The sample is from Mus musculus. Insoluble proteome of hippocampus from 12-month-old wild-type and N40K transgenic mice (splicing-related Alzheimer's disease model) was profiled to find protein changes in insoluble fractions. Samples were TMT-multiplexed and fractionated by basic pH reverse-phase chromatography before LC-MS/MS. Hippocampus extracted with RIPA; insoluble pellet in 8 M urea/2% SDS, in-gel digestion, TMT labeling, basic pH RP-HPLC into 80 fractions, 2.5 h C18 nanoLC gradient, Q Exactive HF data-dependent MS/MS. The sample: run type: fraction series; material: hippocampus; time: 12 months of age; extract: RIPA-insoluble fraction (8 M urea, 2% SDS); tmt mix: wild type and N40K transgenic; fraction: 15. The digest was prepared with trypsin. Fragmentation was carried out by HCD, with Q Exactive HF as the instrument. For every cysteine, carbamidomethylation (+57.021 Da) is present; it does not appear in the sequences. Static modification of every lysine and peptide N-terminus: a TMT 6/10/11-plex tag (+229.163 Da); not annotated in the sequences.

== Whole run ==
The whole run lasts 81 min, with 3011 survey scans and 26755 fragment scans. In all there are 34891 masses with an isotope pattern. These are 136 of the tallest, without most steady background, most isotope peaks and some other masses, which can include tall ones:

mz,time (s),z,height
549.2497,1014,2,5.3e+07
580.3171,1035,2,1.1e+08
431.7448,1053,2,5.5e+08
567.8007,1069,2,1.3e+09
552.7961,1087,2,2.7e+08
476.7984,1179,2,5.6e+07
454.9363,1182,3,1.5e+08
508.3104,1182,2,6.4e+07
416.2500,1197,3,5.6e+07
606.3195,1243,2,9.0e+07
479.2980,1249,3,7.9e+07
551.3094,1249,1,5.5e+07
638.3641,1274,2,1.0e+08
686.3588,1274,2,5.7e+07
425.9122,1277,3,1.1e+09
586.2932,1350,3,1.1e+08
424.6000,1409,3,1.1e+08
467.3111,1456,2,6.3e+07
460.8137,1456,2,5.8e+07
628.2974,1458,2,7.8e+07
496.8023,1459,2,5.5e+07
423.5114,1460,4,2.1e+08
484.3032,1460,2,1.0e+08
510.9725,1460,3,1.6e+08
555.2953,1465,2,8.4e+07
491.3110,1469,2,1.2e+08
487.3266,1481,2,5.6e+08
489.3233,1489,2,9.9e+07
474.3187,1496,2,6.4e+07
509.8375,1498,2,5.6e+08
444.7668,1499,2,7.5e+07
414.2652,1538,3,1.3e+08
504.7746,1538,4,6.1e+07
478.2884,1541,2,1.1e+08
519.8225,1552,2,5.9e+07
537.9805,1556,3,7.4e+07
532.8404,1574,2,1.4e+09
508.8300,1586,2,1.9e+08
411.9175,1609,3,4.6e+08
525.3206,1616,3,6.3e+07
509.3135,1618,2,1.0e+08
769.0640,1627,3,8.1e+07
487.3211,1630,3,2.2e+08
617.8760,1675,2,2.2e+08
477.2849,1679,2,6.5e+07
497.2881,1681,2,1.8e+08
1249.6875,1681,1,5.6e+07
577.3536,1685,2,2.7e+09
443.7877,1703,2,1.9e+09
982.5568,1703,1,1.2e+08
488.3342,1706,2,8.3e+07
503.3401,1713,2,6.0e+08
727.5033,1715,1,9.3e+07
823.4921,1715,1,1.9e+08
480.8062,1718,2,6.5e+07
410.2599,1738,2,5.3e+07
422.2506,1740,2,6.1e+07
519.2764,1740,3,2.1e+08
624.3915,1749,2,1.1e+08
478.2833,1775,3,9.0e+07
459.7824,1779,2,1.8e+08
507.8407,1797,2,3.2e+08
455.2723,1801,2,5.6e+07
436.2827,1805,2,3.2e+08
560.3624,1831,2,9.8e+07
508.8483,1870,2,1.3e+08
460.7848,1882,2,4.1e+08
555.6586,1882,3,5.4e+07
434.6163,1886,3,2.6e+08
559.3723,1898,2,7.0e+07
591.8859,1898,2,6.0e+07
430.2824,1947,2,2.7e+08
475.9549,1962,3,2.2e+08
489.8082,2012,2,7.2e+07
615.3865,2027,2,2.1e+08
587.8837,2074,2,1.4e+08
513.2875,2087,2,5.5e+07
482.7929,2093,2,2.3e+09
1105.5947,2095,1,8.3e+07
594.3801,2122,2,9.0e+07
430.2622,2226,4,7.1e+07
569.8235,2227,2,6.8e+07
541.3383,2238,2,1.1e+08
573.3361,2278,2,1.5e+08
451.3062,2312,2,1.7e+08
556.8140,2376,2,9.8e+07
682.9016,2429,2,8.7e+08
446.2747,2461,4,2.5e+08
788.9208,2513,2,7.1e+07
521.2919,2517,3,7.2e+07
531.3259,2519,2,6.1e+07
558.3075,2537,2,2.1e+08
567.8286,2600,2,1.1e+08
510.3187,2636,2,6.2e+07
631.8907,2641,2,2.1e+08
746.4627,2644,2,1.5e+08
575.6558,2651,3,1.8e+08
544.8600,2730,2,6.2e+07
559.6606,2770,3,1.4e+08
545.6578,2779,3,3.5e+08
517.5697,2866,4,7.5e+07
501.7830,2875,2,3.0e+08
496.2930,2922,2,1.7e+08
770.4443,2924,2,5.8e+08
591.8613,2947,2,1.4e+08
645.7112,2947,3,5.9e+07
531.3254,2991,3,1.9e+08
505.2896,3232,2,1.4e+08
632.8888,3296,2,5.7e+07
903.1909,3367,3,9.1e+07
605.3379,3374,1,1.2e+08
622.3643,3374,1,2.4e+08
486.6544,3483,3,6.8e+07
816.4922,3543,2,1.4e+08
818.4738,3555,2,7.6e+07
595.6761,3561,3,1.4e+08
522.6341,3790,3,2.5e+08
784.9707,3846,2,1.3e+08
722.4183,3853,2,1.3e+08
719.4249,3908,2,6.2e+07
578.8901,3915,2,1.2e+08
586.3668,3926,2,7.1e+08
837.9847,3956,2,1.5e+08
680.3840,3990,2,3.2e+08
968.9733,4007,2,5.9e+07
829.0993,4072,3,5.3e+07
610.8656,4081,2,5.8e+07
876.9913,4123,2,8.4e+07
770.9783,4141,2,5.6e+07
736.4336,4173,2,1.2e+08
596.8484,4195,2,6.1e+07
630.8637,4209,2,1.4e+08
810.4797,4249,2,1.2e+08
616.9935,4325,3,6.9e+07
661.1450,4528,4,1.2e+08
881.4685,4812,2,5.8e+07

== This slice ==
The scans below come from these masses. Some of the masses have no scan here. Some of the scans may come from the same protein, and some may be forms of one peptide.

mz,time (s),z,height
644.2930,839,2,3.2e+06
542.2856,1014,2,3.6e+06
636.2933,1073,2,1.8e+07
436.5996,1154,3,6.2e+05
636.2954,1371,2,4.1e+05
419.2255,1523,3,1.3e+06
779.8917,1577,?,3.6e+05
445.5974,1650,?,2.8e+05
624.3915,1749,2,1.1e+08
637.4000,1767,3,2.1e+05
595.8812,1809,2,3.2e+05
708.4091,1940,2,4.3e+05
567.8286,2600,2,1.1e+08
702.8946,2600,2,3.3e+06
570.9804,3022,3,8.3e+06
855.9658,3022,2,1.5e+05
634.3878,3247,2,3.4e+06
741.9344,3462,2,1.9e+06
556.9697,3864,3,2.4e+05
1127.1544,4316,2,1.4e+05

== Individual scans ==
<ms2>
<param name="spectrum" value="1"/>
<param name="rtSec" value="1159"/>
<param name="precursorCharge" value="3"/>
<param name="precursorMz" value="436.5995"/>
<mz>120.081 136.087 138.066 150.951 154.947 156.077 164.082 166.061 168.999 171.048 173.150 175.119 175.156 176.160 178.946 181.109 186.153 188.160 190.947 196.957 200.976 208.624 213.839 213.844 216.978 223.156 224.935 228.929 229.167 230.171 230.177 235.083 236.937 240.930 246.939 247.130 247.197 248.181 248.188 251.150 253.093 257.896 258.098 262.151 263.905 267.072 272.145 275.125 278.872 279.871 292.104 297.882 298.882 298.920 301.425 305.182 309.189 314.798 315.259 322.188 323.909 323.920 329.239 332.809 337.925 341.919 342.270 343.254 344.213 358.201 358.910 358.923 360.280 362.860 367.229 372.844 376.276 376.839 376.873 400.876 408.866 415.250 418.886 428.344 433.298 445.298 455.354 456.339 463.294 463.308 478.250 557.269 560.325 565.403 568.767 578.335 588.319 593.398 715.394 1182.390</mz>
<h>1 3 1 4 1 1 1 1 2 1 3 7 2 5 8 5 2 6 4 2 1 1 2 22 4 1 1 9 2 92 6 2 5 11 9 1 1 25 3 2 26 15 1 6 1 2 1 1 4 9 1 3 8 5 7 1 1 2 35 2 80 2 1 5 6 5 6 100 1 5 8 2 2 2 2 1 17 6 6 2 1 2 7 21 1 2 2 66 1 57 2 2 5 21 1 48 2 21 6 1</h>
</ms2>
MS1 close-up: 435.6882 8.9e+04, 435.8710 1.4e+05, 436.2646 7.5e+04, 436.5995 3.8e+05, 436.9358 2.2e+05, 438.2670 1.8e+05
Call: LIHHDSK (secure)
Explained peaks: 343.254 [b1]; 230.171 [tag ion]; 456.339 [b2]; 463.308 [y2]; 578.335 [y3]; 315.259 [a1]; 253.093 [int HD]; 593.398 [b3]; 428.344 [a2]; 565.403 [a3]; 376.276 [y1]; 715.394 [y4]; 560.325 [y3-H2O]; 358.201 [y4²⁺]; 445.298 [y2-H2O]; 251.150 [int IH]; 223.156 [int IH-CO]; 275.125 [int HH]; 247.130 [int HH-CO]

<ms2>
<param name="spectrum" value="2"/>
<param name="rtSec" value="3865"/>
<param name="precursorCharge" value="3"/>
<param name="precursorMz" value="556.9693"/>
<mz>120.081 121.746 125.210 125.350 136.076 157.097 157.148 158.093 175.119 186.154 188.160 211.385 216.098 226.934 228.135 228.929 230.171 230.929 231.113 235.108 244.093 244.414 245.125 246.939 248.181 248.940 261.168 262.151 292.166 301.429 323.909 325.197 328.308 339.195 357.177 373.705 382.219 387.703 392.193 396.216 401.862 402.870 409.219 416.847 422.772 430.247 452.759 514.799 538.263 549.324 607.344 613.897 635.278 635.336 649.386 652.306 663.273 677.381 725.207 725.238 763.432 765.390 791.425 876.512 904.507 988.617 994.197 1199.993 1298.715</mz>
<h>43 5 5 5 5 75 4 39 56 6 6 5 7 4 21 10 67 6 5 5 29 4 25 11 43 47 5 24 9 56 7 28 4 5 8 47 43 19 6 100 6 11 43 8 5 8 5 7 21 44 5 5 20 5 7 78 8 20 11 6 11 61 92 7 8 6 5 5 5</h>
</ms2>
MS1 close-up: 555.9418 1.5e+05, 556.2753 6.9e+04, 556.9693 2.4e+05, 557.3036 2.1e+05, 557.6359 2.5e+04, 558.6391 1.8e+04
Call: RYQNLLNEFSR (probable)
Explained peaks: 396.216 [b4²⁺]; 791.425 [b4]; 652.306 [y5]; 765.390 [y6]; 175.119 [y1]; 549.324 [b2]; 120.081 [imm(F)]; 409.219 [y3]; 158.093 [y1-NH3]; 245.125 [y2-NH3]; 262.151 [y2]; 538.263 [y4]; 635.278 [y5-NH3]; 677.381 [b3]; 387.703 [b4-NH3²⁺]; 763.432 [a4]; 904.507 [b5]; 876.512 [a5]; 649.386 [a3]; 392.193 [y3-NH3]; 339.195 [b3²⁺]; 452.759 [b5²⁺]; 136.076 [imm(Y)]

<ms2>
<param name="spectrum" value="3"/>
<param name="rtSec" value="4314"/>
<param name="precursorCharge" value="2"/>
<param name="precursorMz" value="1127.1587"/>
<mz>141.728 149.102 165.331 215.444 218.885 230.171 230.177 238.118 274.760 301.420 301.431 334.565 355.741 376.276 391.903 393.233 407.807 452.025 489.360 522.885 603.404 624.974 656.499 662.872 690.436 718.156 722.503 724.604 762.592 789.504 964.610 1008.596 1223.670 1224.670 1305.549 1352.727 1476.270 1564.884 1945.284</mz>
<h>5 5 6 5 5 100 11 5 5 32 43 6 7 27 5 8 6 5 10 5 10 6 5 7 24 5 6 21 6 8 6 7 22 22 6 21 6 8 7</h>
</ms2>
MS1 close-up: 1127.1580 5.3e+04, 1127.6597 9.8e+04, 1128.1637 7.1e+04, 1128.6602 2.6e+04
Call: YKQETDQLVSNLK (secure)
Explained peaks: 230.171 [tag ion]; 376.276 [y1]; 690.436 [y4]; 1224.670 [b6 isotope]; 1223.670 [b6]; 489.360 [y2]; 603.404 [y3]; 789.504 [y5]; 393.233 [b1]; 722.503 [a2]

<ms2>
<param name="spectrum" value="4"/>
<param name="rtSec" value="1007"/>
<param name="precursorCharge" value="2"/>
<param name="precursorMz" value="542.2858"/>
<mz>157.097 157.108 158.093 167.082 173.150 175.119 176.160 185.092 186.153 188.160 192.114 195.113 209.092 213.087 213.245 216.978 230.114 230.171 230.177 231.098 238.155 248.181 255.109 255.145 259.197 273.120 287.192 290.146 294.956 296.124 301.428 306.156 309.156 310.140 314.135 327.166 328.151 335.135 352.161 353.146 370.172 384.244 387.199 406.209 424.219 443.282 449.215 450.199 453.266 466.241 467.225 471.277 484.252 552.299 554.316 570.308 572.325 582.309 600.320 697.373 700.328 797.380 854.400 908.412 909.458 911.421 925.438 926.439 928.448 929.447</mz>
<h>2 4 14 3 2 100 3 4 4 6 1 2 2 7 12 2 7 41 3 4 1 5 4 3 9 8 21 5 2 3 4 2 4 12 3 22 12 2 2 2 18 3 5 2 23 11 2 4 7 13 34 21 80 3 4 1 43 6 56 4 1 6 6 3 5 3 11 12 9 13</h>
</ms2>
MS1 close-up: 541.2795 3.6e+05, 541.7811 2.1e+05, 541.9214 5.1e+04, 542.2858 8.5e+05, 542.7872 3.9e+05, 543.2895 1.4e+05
Call: GPSEPPDR (secure)
Explained peaks: 175.119 [y1]; 484.252 [y4]; 600.320 [b4]; 572.325 [a4]; 230.171 [tag ion]; 467.225 [y4-NH3]; 287.192 [b1]; 471.277 [b3]; 370.172 [y3-NH3]; 158.093 [y1-NH3]; 466.241 [y4-H2O]; 310.140 [int PPD]; 443.282 [a3]; 259.197 [a1]; 273.120 [y2-NH3]; 213.087 [int PD]; 453.266 [b3-H2O]; 797.380 [y7]; 582.309 [b4-H2O]; 387.199 [y3]; 290.146 [y2]; 909.458 [b7]; 185.092 [int PS]; 157.108 [y1-H2O]; 697.373 [b5]; 167.082 [int PS-H2O]; 384.244 [b2]; 314.135 [int PSE]; 296.124 [int PSE-H2O]; 157.097 [int PS-CO]; 195.113 [int PP]; 700.328 [y6]

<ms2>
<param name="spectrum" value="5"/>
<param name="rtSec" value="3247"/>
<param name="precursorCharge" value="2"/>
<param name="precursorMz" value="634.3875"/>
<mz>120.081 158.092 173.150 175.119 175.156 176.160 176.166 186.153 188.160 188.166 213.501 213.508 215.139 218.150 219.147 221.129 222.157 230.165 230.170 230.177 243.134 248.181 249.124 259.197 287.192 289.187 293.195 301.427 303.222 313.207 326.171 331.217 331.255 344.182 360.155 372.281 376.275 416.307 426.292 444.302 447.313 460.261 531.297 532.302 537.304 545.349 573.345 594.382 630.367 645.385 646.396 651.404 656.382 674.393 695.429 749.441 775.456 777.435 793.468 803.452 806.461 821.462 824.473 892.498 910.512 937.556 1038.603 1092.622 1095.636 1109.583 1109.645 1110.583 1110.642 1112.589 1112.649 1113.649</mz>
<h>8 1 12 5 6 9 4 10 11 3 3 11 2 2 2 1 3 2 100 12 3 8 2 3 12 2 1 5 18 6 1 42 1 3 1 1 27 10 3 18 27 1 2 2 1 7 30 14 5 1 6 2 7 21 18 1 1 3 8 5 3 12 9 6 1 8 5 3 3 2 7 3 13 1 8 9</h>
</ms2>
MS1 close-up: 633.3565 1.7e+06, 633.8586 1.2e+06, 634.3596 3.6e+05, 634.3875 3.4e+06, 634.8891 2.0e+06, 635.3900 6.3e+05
Call: TIETFAK (secure)
Explained peaks: 230.170 [tag ion]; 331.217 [b1]; 573.345 [b3]; 376.275 [y1]; 447.313 [y2]; 674.393 [b4]; 303.222 [a1]; 695.429 [y4]; 444.302 [b2]; 594.382 [y3]; 821.462 [b5]; 416.307 [a2]; 824.473 [y5]; 793.468 [a5]; 937.556 [y6]; 120.081 [imm(F)]; 545.349 [a3]; 656.382 [b4-H2O]; 892.498 [b6]; 646.396 [a4]; 803.452 [b5-H2O]; 806.461 [y5-H2O]; 243.134 [int IE]; 344.182 [int IET]; 426.292 [b2-H2O]; 249.124 [int TF]; 215.139 [int IE-CO]; 326.171 [int IET-H2O]; 221.129 [int TF-CO]

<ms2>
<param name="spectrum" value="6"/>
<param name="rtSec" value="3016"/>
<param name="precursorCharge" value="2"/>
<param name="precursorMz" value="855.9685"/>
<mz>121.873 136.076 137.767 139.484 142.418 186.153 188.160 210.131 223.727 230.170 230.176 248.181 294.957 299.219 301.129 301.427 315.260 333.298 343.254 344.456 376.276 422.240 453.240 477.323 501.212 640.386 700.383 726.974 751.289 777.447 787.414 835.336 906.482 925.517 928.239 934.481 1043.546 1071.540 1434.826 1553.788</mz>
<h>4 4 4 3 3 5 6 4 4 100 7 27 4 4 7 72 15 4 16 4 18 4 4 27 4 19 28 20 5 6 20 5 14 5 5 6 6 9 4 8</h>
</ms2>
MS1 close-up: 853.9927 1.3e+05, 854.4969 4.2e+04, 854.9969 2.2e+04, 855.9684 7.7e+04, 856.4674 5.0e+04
Call: LGNADSFHYTK (secure)
Explained peaks: 230.170 [tag ion]; 700.383 [b5]; 477.323 [y2]; 787.414 [b6]; 640.386 [y3]; 376.276 [y1]; 343.254 [b1]; 315.260 [a1]; 1071.540 [b8]; 777.447 [y4]; 934.481 [b7]; 1043.546 [a8]; 136.076 [imm(Y)]

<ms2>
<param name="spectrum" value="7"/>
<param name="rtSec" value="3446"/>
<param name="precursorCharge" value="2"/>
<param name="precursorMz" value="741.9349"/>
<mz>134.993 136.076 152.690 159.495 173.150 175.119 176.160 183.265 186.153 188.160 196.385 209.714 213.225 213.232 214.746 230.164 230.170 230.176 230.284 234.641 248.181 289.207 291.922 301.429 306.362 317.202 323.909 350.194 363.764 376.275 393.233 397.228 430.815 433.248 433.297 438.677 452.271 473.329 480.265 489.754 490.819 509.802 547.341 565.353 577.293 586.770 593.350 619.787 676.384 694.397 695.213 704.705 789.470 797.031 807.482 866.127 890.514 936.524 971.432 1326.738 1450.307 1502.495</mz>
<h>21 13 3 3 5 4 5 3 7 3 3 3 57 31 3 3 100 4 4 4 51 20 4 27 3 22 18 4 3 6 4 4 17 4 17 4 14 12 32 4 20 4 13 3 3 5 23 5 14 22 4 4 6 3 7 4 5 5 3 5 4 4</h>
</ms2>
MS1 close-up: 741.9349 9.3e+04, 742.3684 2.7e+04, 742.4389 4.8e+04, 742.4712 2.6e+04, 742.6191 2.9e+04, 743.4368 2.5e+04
Call: SYLTLENGK (secure)
Explained peaks: 230.170 [tag ion]; 480.265 [b2]; 593.350 [b3]; 317.202 [b1]; 694.397 [b4]; 289.207 [a1]; 433.297 [y2]; 452.271 [a2]; 676.384 [y4]; 547.341 [y3]; 136.076 [imm(Y)]; 807.482 [b5]; 789.470 [y5]; 376.275 [y1]; 890.514 [y6]; 936.524 [b6]; 565.353 [a3]

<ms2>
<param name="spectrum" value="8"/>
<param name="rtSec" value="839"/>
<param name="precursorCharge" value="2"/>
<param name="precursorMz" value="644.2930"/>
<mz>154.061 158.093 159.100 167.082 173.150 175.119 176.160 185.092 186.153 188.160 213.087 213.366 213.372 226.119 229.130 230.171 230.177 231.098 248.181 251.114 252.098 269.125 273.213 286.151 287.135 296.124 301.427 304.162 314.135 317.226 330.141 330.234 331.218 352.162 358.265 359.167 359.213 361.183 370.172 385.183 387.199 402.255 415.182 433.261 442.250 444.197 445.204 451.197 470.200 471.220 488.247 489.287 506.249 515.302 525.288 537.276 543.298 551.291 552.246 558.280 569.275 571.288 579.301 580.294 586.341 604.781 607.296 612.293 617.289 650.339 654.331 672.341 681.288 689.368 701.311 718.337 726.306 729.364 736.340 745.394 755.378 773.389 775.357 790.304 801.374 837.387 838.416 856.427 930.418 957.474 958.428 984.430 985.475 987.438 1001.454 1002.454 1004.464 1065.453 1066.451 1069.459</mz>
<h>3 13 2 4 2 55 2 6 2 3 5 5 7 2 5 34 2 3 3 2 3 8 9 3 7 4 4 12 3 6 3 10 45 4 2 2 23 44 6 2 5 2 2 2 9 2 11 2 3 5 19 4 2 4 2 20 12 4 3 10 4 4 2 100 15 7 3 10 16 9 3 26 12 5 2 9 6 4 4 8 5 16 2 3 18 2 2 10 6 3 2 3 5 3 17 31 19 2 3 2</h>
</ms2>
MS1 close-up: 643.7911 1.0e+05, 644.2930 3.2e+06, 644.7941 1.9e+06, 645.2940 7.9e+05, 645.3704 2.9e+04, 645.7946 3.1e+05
Call: EM[+15.9949]TETM[+15.9949]ER (secure)
Explained peaks: 175.119 [y1]; 331.218 [a1]; 230.171 [tag ion]; 672.341 [b4-CH4SO]; 359.213 [b1]; 488.247 [y4-CH4SO]; 773.389 [b5-CH4SO]; 617.289 [y5-CH4SO]; 158.093 [y1-NH3]; 681.288 [y5]; 543.298 [b3-CH4SO]; 304.162 [y2]; 612.293 [p-CH4SO²⁺]; 718.337 [y6-CH4SO]; 442.250 [b2-CH4SO]; 287.135 [y2-NH3]; 387.199 [y3-CH4SO]; 736.340 [b4]; 286.151 [y2-H2O]; 607.296 [b3]; 984.430 [b6]; 552.246 [y4]; 506.249 [b2]; 451.197 [y3]; 837.387 [b5]; 579.301 [a3]

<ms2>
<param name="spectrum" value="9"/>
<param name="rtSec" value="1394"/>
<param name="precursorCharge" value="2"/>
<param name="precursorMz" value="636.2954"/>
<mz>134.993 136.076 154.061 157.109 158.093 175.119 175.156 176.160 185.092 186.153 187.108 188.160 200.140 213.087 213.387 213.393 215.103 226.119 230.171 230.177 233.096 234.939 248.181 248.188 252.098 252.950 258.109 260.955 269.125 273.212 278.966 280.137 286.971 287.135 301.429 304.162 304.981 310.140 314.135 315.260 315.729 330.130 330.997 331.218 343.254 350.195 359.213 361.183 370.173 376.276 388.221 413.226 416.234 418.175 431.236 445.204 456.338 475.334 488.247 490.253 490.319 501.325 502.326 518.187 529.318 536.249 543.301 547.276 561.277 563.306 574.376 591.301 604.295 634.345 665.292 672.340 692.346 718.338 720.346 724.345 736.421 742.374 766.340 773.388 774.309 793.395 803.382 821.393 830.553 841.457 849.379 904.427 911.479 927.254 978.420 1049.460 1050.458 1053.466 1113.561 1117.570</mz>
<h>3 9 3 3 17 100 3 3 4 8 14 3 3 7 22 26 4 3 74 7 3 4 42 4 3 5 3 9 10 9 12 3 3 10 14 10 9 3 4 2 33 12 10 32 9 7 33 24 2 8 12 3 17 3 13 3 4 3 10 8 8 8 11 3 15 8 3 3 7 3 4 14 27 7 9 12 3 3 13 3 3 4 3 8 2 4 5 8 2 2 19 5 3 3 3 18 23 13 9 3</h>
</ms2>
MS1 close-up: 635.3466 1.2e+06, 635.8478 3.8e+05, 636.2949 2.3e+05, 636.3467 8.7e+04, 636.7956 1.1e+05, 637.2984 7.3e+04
Relative to scan 8, this peptide measures about 16.00 Da lighter. The peaks in common include scan 8's b1, y1 and y2. Shifted by that mass: that scan's b2 to 490.253, b3 to 591.301, b4 to 720.346, b5 to 821.393.
Call: EMTETM[+15.9949]ER (favoured); else EM[+15.9949]TETMER (outside chance)
Localization is not certain.
Explained peaks (top candidate): 175.119 [y1]; 230.171 [tag ion]; 359.213 [b1]; 331.218 [a1]; 604.295 [p-CH4SO²⁺]; 849.379 [y7-CH4SO]; 158.093 [y1-NH3]; 591.301 [b3]; 720.346 [b4]; 304.162 [y2]; 287.135 [y2-NH3]; 488.247 [y4-CH4SO]; 490.253 [b2]; 821.393 [b5]; 904.427 [b6-CH4SO]; 803.382 [b5-H2O]; 793.395 [a5]; 718.338 [y6-CH4SO]; 157.109 [y1-H2O]; 692.346 [a4]; 563.306 [a3]

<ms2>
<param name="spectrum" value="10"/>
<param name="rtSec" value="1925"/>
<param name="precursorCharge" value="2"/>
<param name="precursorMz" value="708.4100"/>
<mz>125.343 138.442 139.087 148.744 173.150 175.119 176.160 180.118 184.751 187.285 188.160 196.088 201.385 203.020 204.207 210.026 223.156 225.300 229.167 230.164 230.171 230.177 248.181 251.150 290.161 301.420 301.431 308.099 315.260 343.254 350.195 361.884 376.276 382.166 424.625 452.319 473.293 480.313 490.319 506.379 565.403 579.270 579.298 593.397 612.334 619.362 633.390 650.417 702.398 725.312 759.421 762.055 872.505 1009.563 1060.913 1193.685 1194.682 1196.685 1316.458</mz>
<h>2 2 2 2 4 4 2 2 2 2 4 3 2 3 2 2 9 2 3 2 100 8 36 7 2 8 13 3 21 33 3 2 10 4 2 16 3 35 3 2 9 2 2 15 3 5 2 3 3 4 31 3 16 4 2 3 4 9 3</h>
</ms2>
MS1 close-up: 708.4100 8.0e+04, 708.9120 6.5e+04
Call: LHIGM[+15.9949]ENK (secure)
Explained peaks: 230.171 [tag ion]; 480.313 [b2]; 343.254 [b1]; 759.421 [y5-CH4SO]; 315.260 [a1]; 872.505 [y6-CH4SO]; 452.319 [a2]; 593.397 [b3]; 376.276 [y1]; 565.403 [a3]; 619.362 [y3]; 1009.563 [y7-CH4SO]; 490.319 [y2]; 702.398 [y4-CH4SO]; 473.293 [y2-NH3]; 650.417 [b4]

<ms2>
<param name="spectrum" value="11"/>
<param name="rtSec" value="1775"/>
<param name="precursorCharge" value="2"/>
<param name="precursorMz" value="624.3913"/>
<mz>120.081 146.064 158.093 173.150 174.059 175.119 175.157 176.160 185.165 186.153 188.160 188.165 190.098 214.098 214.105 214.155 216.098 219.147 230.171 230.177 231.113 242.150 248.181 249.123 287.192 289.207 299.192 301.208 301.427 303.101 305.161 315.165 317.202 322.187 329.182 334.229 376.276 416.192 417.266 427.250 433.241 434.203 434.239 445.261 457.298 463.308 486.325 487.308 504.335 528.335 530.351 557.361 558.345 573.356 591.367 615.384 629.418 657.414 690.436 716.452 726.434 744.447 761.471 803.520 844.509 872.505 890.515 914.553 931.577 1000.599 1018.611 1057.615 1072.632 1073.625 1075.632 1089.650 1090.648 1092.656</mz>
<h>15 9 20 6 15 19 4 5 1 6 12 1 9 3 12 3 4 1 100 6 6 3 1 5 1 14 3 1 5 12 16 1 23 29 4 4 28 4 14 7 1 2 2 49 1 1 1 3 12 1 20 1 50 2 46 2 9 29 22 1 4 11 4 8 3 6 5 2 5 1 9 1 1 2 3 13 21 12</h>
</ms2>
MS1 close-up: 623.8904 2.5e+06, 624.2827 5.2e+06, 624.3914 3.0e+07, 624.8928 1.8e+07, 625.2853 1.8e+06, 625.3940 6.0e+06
Call: SQLVSQK (secure)
Explained peaks: 230.171 [tag ion]; 558.345 [b3]; 445.261 [b2]; 591.367 [y3]; 657.414 [b4]; 376.276 [y1]; 317.202 [b1]; 690.436 [y4]; 530.351 [a3]; 417.266 [a2]; 289.207 [a1]; 504.335 [y2]; 744.447 [b5]; 629.418 [a4]; 803.520 [y5]; 427.250 [b2-H2O]; 872.505 [b6]; 931.577 [y6]; 216.098 [int SQ]; 726.434 [b5-H2O]; 487.308 [y2-NH3]; 214.155 [int QL-CO]; 242.150 [int QL]; 844.509 [a6]; 615.384 [p-H2O²⁺]; 914.553 [y6-NH3]; 573.356 [y3-H2O]; 716.452 [a5]; 486.325 [y2-H2O]; 315.165 [int VSQ]

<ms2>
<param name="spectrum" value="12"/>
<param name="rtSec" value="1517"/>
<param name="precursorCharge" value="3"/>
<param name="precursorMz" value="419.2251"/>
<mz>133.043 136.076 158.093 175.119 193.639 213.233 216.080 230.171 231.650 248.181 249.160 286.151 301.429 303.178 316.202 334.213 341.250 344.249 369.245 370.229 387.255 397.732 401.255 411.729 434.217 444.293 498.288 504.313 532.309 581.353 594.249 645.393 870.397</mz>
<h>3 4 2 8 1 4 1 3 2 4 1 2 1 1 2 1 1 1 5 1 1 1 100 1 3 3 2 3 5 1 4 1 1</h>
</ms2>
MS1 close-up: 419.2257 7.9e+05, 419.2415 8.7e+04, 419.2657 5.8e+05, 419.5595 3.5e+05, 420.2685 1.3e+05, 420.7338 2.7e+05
Call: RYLCMQR (secure)
Explained peaks: 175.119 [y1]; 532.309 [b2-NH3]; 594.249 [y4]; 136.076 [imm(Y)]; 230.171 [tag ion]; 133.043 [imm(C(cam))]; 434.217 [y3]; 158.093 [y1-NH3]; 286.151 [y2-NH3]; 303.178 [y2]; 645.393 [b3-NH3]; 411.729 [b4²⁺]; 870.397 [y6]; 193.639 [b1²⁺]

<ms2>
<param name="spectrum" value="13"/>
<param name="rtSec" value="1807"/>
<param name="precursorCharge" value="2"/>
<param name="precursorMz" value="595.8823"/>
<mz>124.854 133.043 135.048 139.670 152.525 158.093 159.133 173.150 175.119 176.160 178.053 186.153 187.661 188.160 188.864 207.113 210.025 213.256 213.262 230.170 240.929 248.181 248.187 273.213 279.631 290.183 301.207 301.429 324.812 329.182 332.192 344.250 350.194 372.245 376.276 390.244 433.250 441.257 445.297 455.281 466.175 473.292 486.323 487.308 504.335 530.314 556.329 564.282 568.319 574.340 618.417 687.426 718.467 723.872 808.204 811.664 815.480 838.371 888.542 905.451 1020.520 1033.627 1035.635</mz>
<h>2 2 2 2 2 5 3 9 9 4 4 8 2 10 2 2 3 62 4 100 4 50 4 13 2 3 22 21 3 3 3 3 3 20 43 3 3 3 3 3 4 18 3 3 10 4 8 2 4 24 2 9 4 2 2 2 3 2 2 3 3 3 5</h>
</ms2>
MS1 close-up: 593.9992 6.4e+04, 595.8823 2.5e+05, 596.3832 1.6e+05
Call: AATTIQK (secure)
Explained peaks: 230.170 [tag ion]; 376.276 [y1]; 574.340 [b4]; 301.207 [b1]; 372.245 [b2]; 473.292 [b3]; 273.213 [a1]; 504.335 [y2]; 687.426 [b5]; 556.329 [b4-H2O]; 718.467 [y4]; 487.308 [y2-NH3]; 344.250 [a2]; 486.323 [y2-H2O]; 455.281 [b3-H2O]; 445.297 [a3]; 815.480 [b6]

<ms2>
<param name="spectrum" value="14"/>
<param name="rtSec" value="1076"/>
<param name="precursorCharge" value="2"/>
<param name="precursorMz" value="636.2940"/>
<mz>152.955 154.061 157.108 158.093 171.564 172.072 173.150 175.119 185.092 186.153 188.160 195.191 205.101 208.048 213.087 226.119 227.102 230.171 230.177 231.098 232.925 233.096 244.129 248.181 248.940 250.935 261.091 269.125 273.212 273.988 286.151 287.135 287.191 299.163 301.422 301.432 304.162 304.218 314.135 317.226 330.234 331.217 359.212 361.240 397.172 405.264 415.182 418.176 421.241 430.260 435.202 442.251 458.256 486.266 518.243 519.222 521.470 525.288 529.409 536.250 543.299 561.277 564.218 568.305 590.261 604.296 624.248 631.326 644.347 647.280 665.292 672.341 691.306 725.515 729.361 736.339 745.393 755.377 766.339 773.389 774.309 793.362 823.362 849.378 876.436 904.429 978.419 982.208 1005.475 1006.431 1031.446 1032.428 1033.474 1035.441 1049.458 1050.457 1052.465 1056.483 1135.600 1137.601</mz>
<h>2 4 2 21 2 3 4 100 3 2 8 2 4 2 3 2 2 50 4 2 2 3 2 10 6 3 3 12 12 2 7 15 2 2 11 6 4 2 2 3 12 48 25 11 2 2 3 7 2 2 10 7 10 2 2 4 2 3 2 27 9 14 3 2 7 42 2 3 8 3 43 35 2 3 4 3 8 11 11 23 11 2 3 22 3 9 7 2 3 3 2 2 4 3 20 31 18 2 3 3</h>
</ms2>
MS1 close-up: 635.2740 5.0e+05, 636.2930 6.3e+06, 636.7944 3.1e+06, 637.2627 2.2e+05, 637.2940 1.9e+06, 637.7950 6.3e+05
Against scan 8, the neutral mass is about 16.00 Da lighter. Recurring here: that scan's b1, b4, y1 and y2. Moved by the same mass: scan 8's y3 to 435.202, y4 to 536.250, y5 to 665.292.
Call: EM[+15.9949]TETMER (secure)
Explained peaks: 175.119 [y1]; 230.171 [tag ion]; 331.217 [a1]; 665.292 [y5]; 604.296 [p-CH4SO²⁺]; 672.341 [b4-CH4SO]; 536.250 [y4]; 359.212 [b1]; 773.389 [b5-CH4SO]; 849.378 [y7-CH4SO]; 158.093 [y1-NH3]; 287.135 [y2-NH3]; 766.339 [y6]; 435.202 [y3]; 904.429 [b6-CH4SO]; 543.299 [b3-CH4SO]; 418.176 [y3-NH3]; 442.251 [b2-CH4SO]; 286.151 [y2-H2O]; 304.162 [y2]; 1033.474 [b7-CH4SO]; 519.222 [y4-NH3]; 647.280 [y5-H2O]; 736.339 [b4]; 157.108 [y1-H2O]; 518.243 [y4-H2O]

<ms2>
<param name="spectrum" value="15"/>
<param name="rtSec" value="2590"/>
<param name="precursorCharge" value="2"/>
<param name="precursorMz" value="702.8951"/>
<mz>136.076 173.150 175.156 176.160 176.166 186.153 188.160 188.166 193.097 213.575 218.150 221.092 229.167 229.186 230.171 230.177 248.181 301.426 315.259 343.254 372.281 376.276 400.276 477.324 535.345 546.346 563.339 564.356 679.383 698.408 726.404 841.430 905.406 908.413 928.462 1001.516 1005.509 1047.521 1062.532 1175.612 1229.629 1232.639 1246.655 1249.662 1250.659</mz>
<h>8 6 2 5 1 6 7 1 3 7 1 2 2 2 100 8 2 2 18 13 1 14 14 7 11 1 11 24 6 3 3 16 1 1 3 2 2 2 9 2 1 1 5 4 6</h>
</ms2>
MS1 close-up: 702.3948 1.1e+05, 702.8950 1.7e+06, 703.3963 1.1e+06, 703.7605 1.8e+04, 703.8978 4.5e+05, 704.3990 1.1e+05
Call: IGYYDSTK (secure)
Explained peaks: 230.171 [tag ion]; 564.356 [y3]; 315.259 [a1]; 841.430 [b5]; 376.276 [y1]; 400.276 [b2]; 343.254 [b1]; 563.339 [b3]; 535.345 [a3]; 1062.532 [y7]; 136.076 [imm(Y)]; 477.324 [y2]; 679.383 [y4]; 698.408 [a4]; 193.097 [int GY-CO]; 726.404 [b4]; 928.462 [b6]; 221.092 [int GY]; 1005.509 [y6]; 546.346 [y3-H2O]; 372.281 [a2]

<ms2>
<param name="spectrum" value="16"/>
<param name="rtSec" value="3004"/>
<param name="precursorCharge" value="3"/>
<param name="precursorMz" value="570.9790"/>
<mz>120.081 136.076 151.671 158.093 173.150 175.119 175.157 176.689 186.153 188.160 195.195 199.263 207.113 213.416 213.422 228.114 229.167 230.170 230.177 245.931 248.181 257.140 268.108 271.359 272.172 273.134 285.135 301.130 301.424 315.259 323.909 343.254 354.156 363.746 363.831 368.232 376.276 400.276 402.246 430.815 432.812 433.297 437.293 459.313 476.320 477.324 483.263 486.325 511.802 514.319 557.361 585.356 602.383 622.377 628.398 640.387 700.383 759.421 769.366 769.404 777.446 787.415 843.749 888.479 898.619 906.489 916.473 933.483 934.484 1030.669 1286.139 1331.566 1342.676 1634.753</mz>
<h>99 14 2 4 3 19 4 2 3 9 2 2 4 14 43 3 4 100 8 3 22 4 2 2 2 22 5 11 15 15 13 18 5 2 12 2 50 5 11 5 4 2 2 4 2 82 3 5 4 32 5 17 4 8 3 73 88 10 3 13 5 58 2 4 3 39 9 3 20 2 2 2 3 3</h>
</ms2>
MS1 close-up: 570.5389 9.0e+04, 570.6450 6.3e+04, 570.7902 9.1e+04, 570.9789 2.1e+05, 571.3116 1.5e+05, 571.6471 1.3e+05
The same neutral mass as scan 6, in a different charge state and at about the same time. Recurring here: scan 6's b1, b5, b6, b7, y1, y2, y3 and y4.
Call: LGNADSFHYTK (secure)
Explained peaks: 230.170 [tag ion]; 120.081 [imm(F)]; 700.383 [b5]; 477.324 [y2]; 640.387 [y3]; 787.415 [b6]; 376.276 [y1]; 906.489 [a7]; 514.319 [b3]; 273.134 [int HY-CO]; 934.484 [b7]; 343.254 [b1]; 585.356 [b4]; 315.259 [a1]; 136.076 [imm(Y)]; 769.404 [b6-H2O]; 301.130 [int HY]; 759.421 [a6]; 916.473 [b7-H2O]; 622.377 [y3-H2O]; 285.135 [int FH]; 400.276 [b2]; 486.325 [a3]; 777.446 [y4]; 557.361 [a4]; 459.313 [y2-H2O]; 257.140 [int FH-CO]

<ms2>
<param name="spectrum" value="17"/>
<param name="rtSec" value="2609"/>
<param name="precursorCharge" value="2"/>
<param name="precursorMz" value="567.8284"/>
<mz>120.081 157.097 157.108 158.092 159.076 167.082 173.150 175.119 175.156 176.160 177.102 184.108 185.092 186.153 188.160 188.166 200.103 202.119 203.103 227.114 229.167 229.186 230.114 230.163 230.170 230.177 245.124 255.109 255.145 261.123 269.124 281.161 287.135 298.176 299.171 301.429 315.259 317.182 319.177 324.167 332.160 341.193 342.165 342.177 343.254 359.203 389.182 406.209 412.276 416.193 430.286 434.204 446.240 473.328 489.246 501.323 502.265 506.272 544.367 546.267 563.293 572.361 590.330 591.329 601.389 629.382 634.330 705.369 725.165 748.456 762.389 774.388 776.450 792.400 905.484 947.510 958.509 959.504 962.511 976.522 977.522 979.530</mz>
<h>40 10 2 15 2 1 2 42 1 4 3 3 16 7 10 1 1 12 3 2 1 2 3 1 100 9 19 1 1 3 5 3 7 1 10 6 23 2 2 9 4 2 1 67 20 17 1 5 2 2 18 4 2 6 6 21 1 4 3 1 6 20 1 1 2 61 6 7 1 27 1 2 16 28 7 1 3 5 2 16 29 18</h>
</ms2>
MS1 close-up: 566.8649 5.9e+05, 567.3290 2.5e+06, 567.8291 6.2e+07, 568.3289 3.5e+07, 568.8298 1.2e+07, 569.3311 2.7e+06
Call: ISAAGFPSR (secure)
Explained peaks: 230.170 [tag ion]; 342.177 [y3-NH3]; 629.382 [b5]; 175.119 [y1]; 120.081 [imm(F)]; 792.400 [y8]; 748.456 [a6]; 315.259 [a1]; 501.323 [b3]; 343.254 [b1]; 572.361 [b4]; 245.124 [y2-NH3]; 430.286 [b2]; 359.203 [y3]; 776.450 [b6]; 185.092 [int PS]; 158.092 [y1-NH3]; 157.097 [int PS-CO]; 705.369 [y7]; 287.135 [int SAAG]; 634.330 [y6]; 563.293 [y5]; 473.328 [a3]; 489.246 [y4-NH3]; 332.160 [int FPS]; 506.272 [y4]; 230.114 [int SAA]; 544.367 [a4]; 774.388 [y8-H2O]; 159.076 [int SA]; 341.193 [y3-H2O]; 157.108 [y1-H2O]; 412.276 [b2-H2O]; 601.389 [a5]; 389.182 [int GFPS]; 546.267 [y5-NH3]; 200.103 [int AAG]; 167.082 [int PS-H2O]

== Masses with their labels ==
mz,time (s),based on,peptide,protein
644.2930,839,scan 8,EM[+15.9949]TETM[+15.9949]ER,Myo5a
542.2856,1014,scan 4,GPSEPPDR,Gabbr1
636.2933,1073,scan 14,EM[+15.9949]TETMER,Myo5a
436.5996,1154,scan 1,LIHHDSK,Gabbr1
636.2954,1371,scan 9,EMTETM[+15.9949]ER (site uncertain),Myo5a
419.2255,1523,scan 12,RYLCMQR,Myo5a
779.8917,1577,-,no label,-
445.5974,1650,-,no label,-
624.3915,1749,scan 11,SQLVSQK,Myo5a
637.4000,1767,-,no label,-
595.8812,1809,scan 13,AATTIQK,Myo5a
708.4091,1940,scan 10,LHIGM[+15.9949]ENK,Myo5a
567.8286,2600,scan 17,ISAAGFPSR,Myo5a
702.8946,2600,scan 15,IGYYDSTK,Gabbr1
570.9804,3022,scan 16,LGNADSFHYTK,Myo5a
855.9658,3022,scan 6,LGNADSFHYTK,Myo5a
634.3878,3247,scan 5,TIETFAK,Gabbr1
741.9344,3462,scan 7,SYLTLENGK,Gabbr1
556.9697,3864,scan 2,RYQNLLNEFSR,Myo5a
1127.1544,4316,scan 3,YKQETDQLVSNLK,Myo5a

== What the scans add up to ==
- Scans 1, 4, 5, 7 and 15: 5 peptides of Gamma-aminobutyric acid type B receptor subunit 1 (Gabbr1, Q9WV18). These scans cover residues 102-110, 212-218, 549-556, 736-742 and 940-947 of its 960 residues.
- Scans 2, 3, 6, 8, 9, 10, 11, 12, 13, 14, 16 and 17: 9 peptides of Unconventional myosin-Va (Myo5a, Q99104). These scans cover residues 279-289, 692-700, 785-791, 817-823, 921-928, 1016-1028, 1051-1058, 1077-1087 and 1271-1277 of its 1853 residues.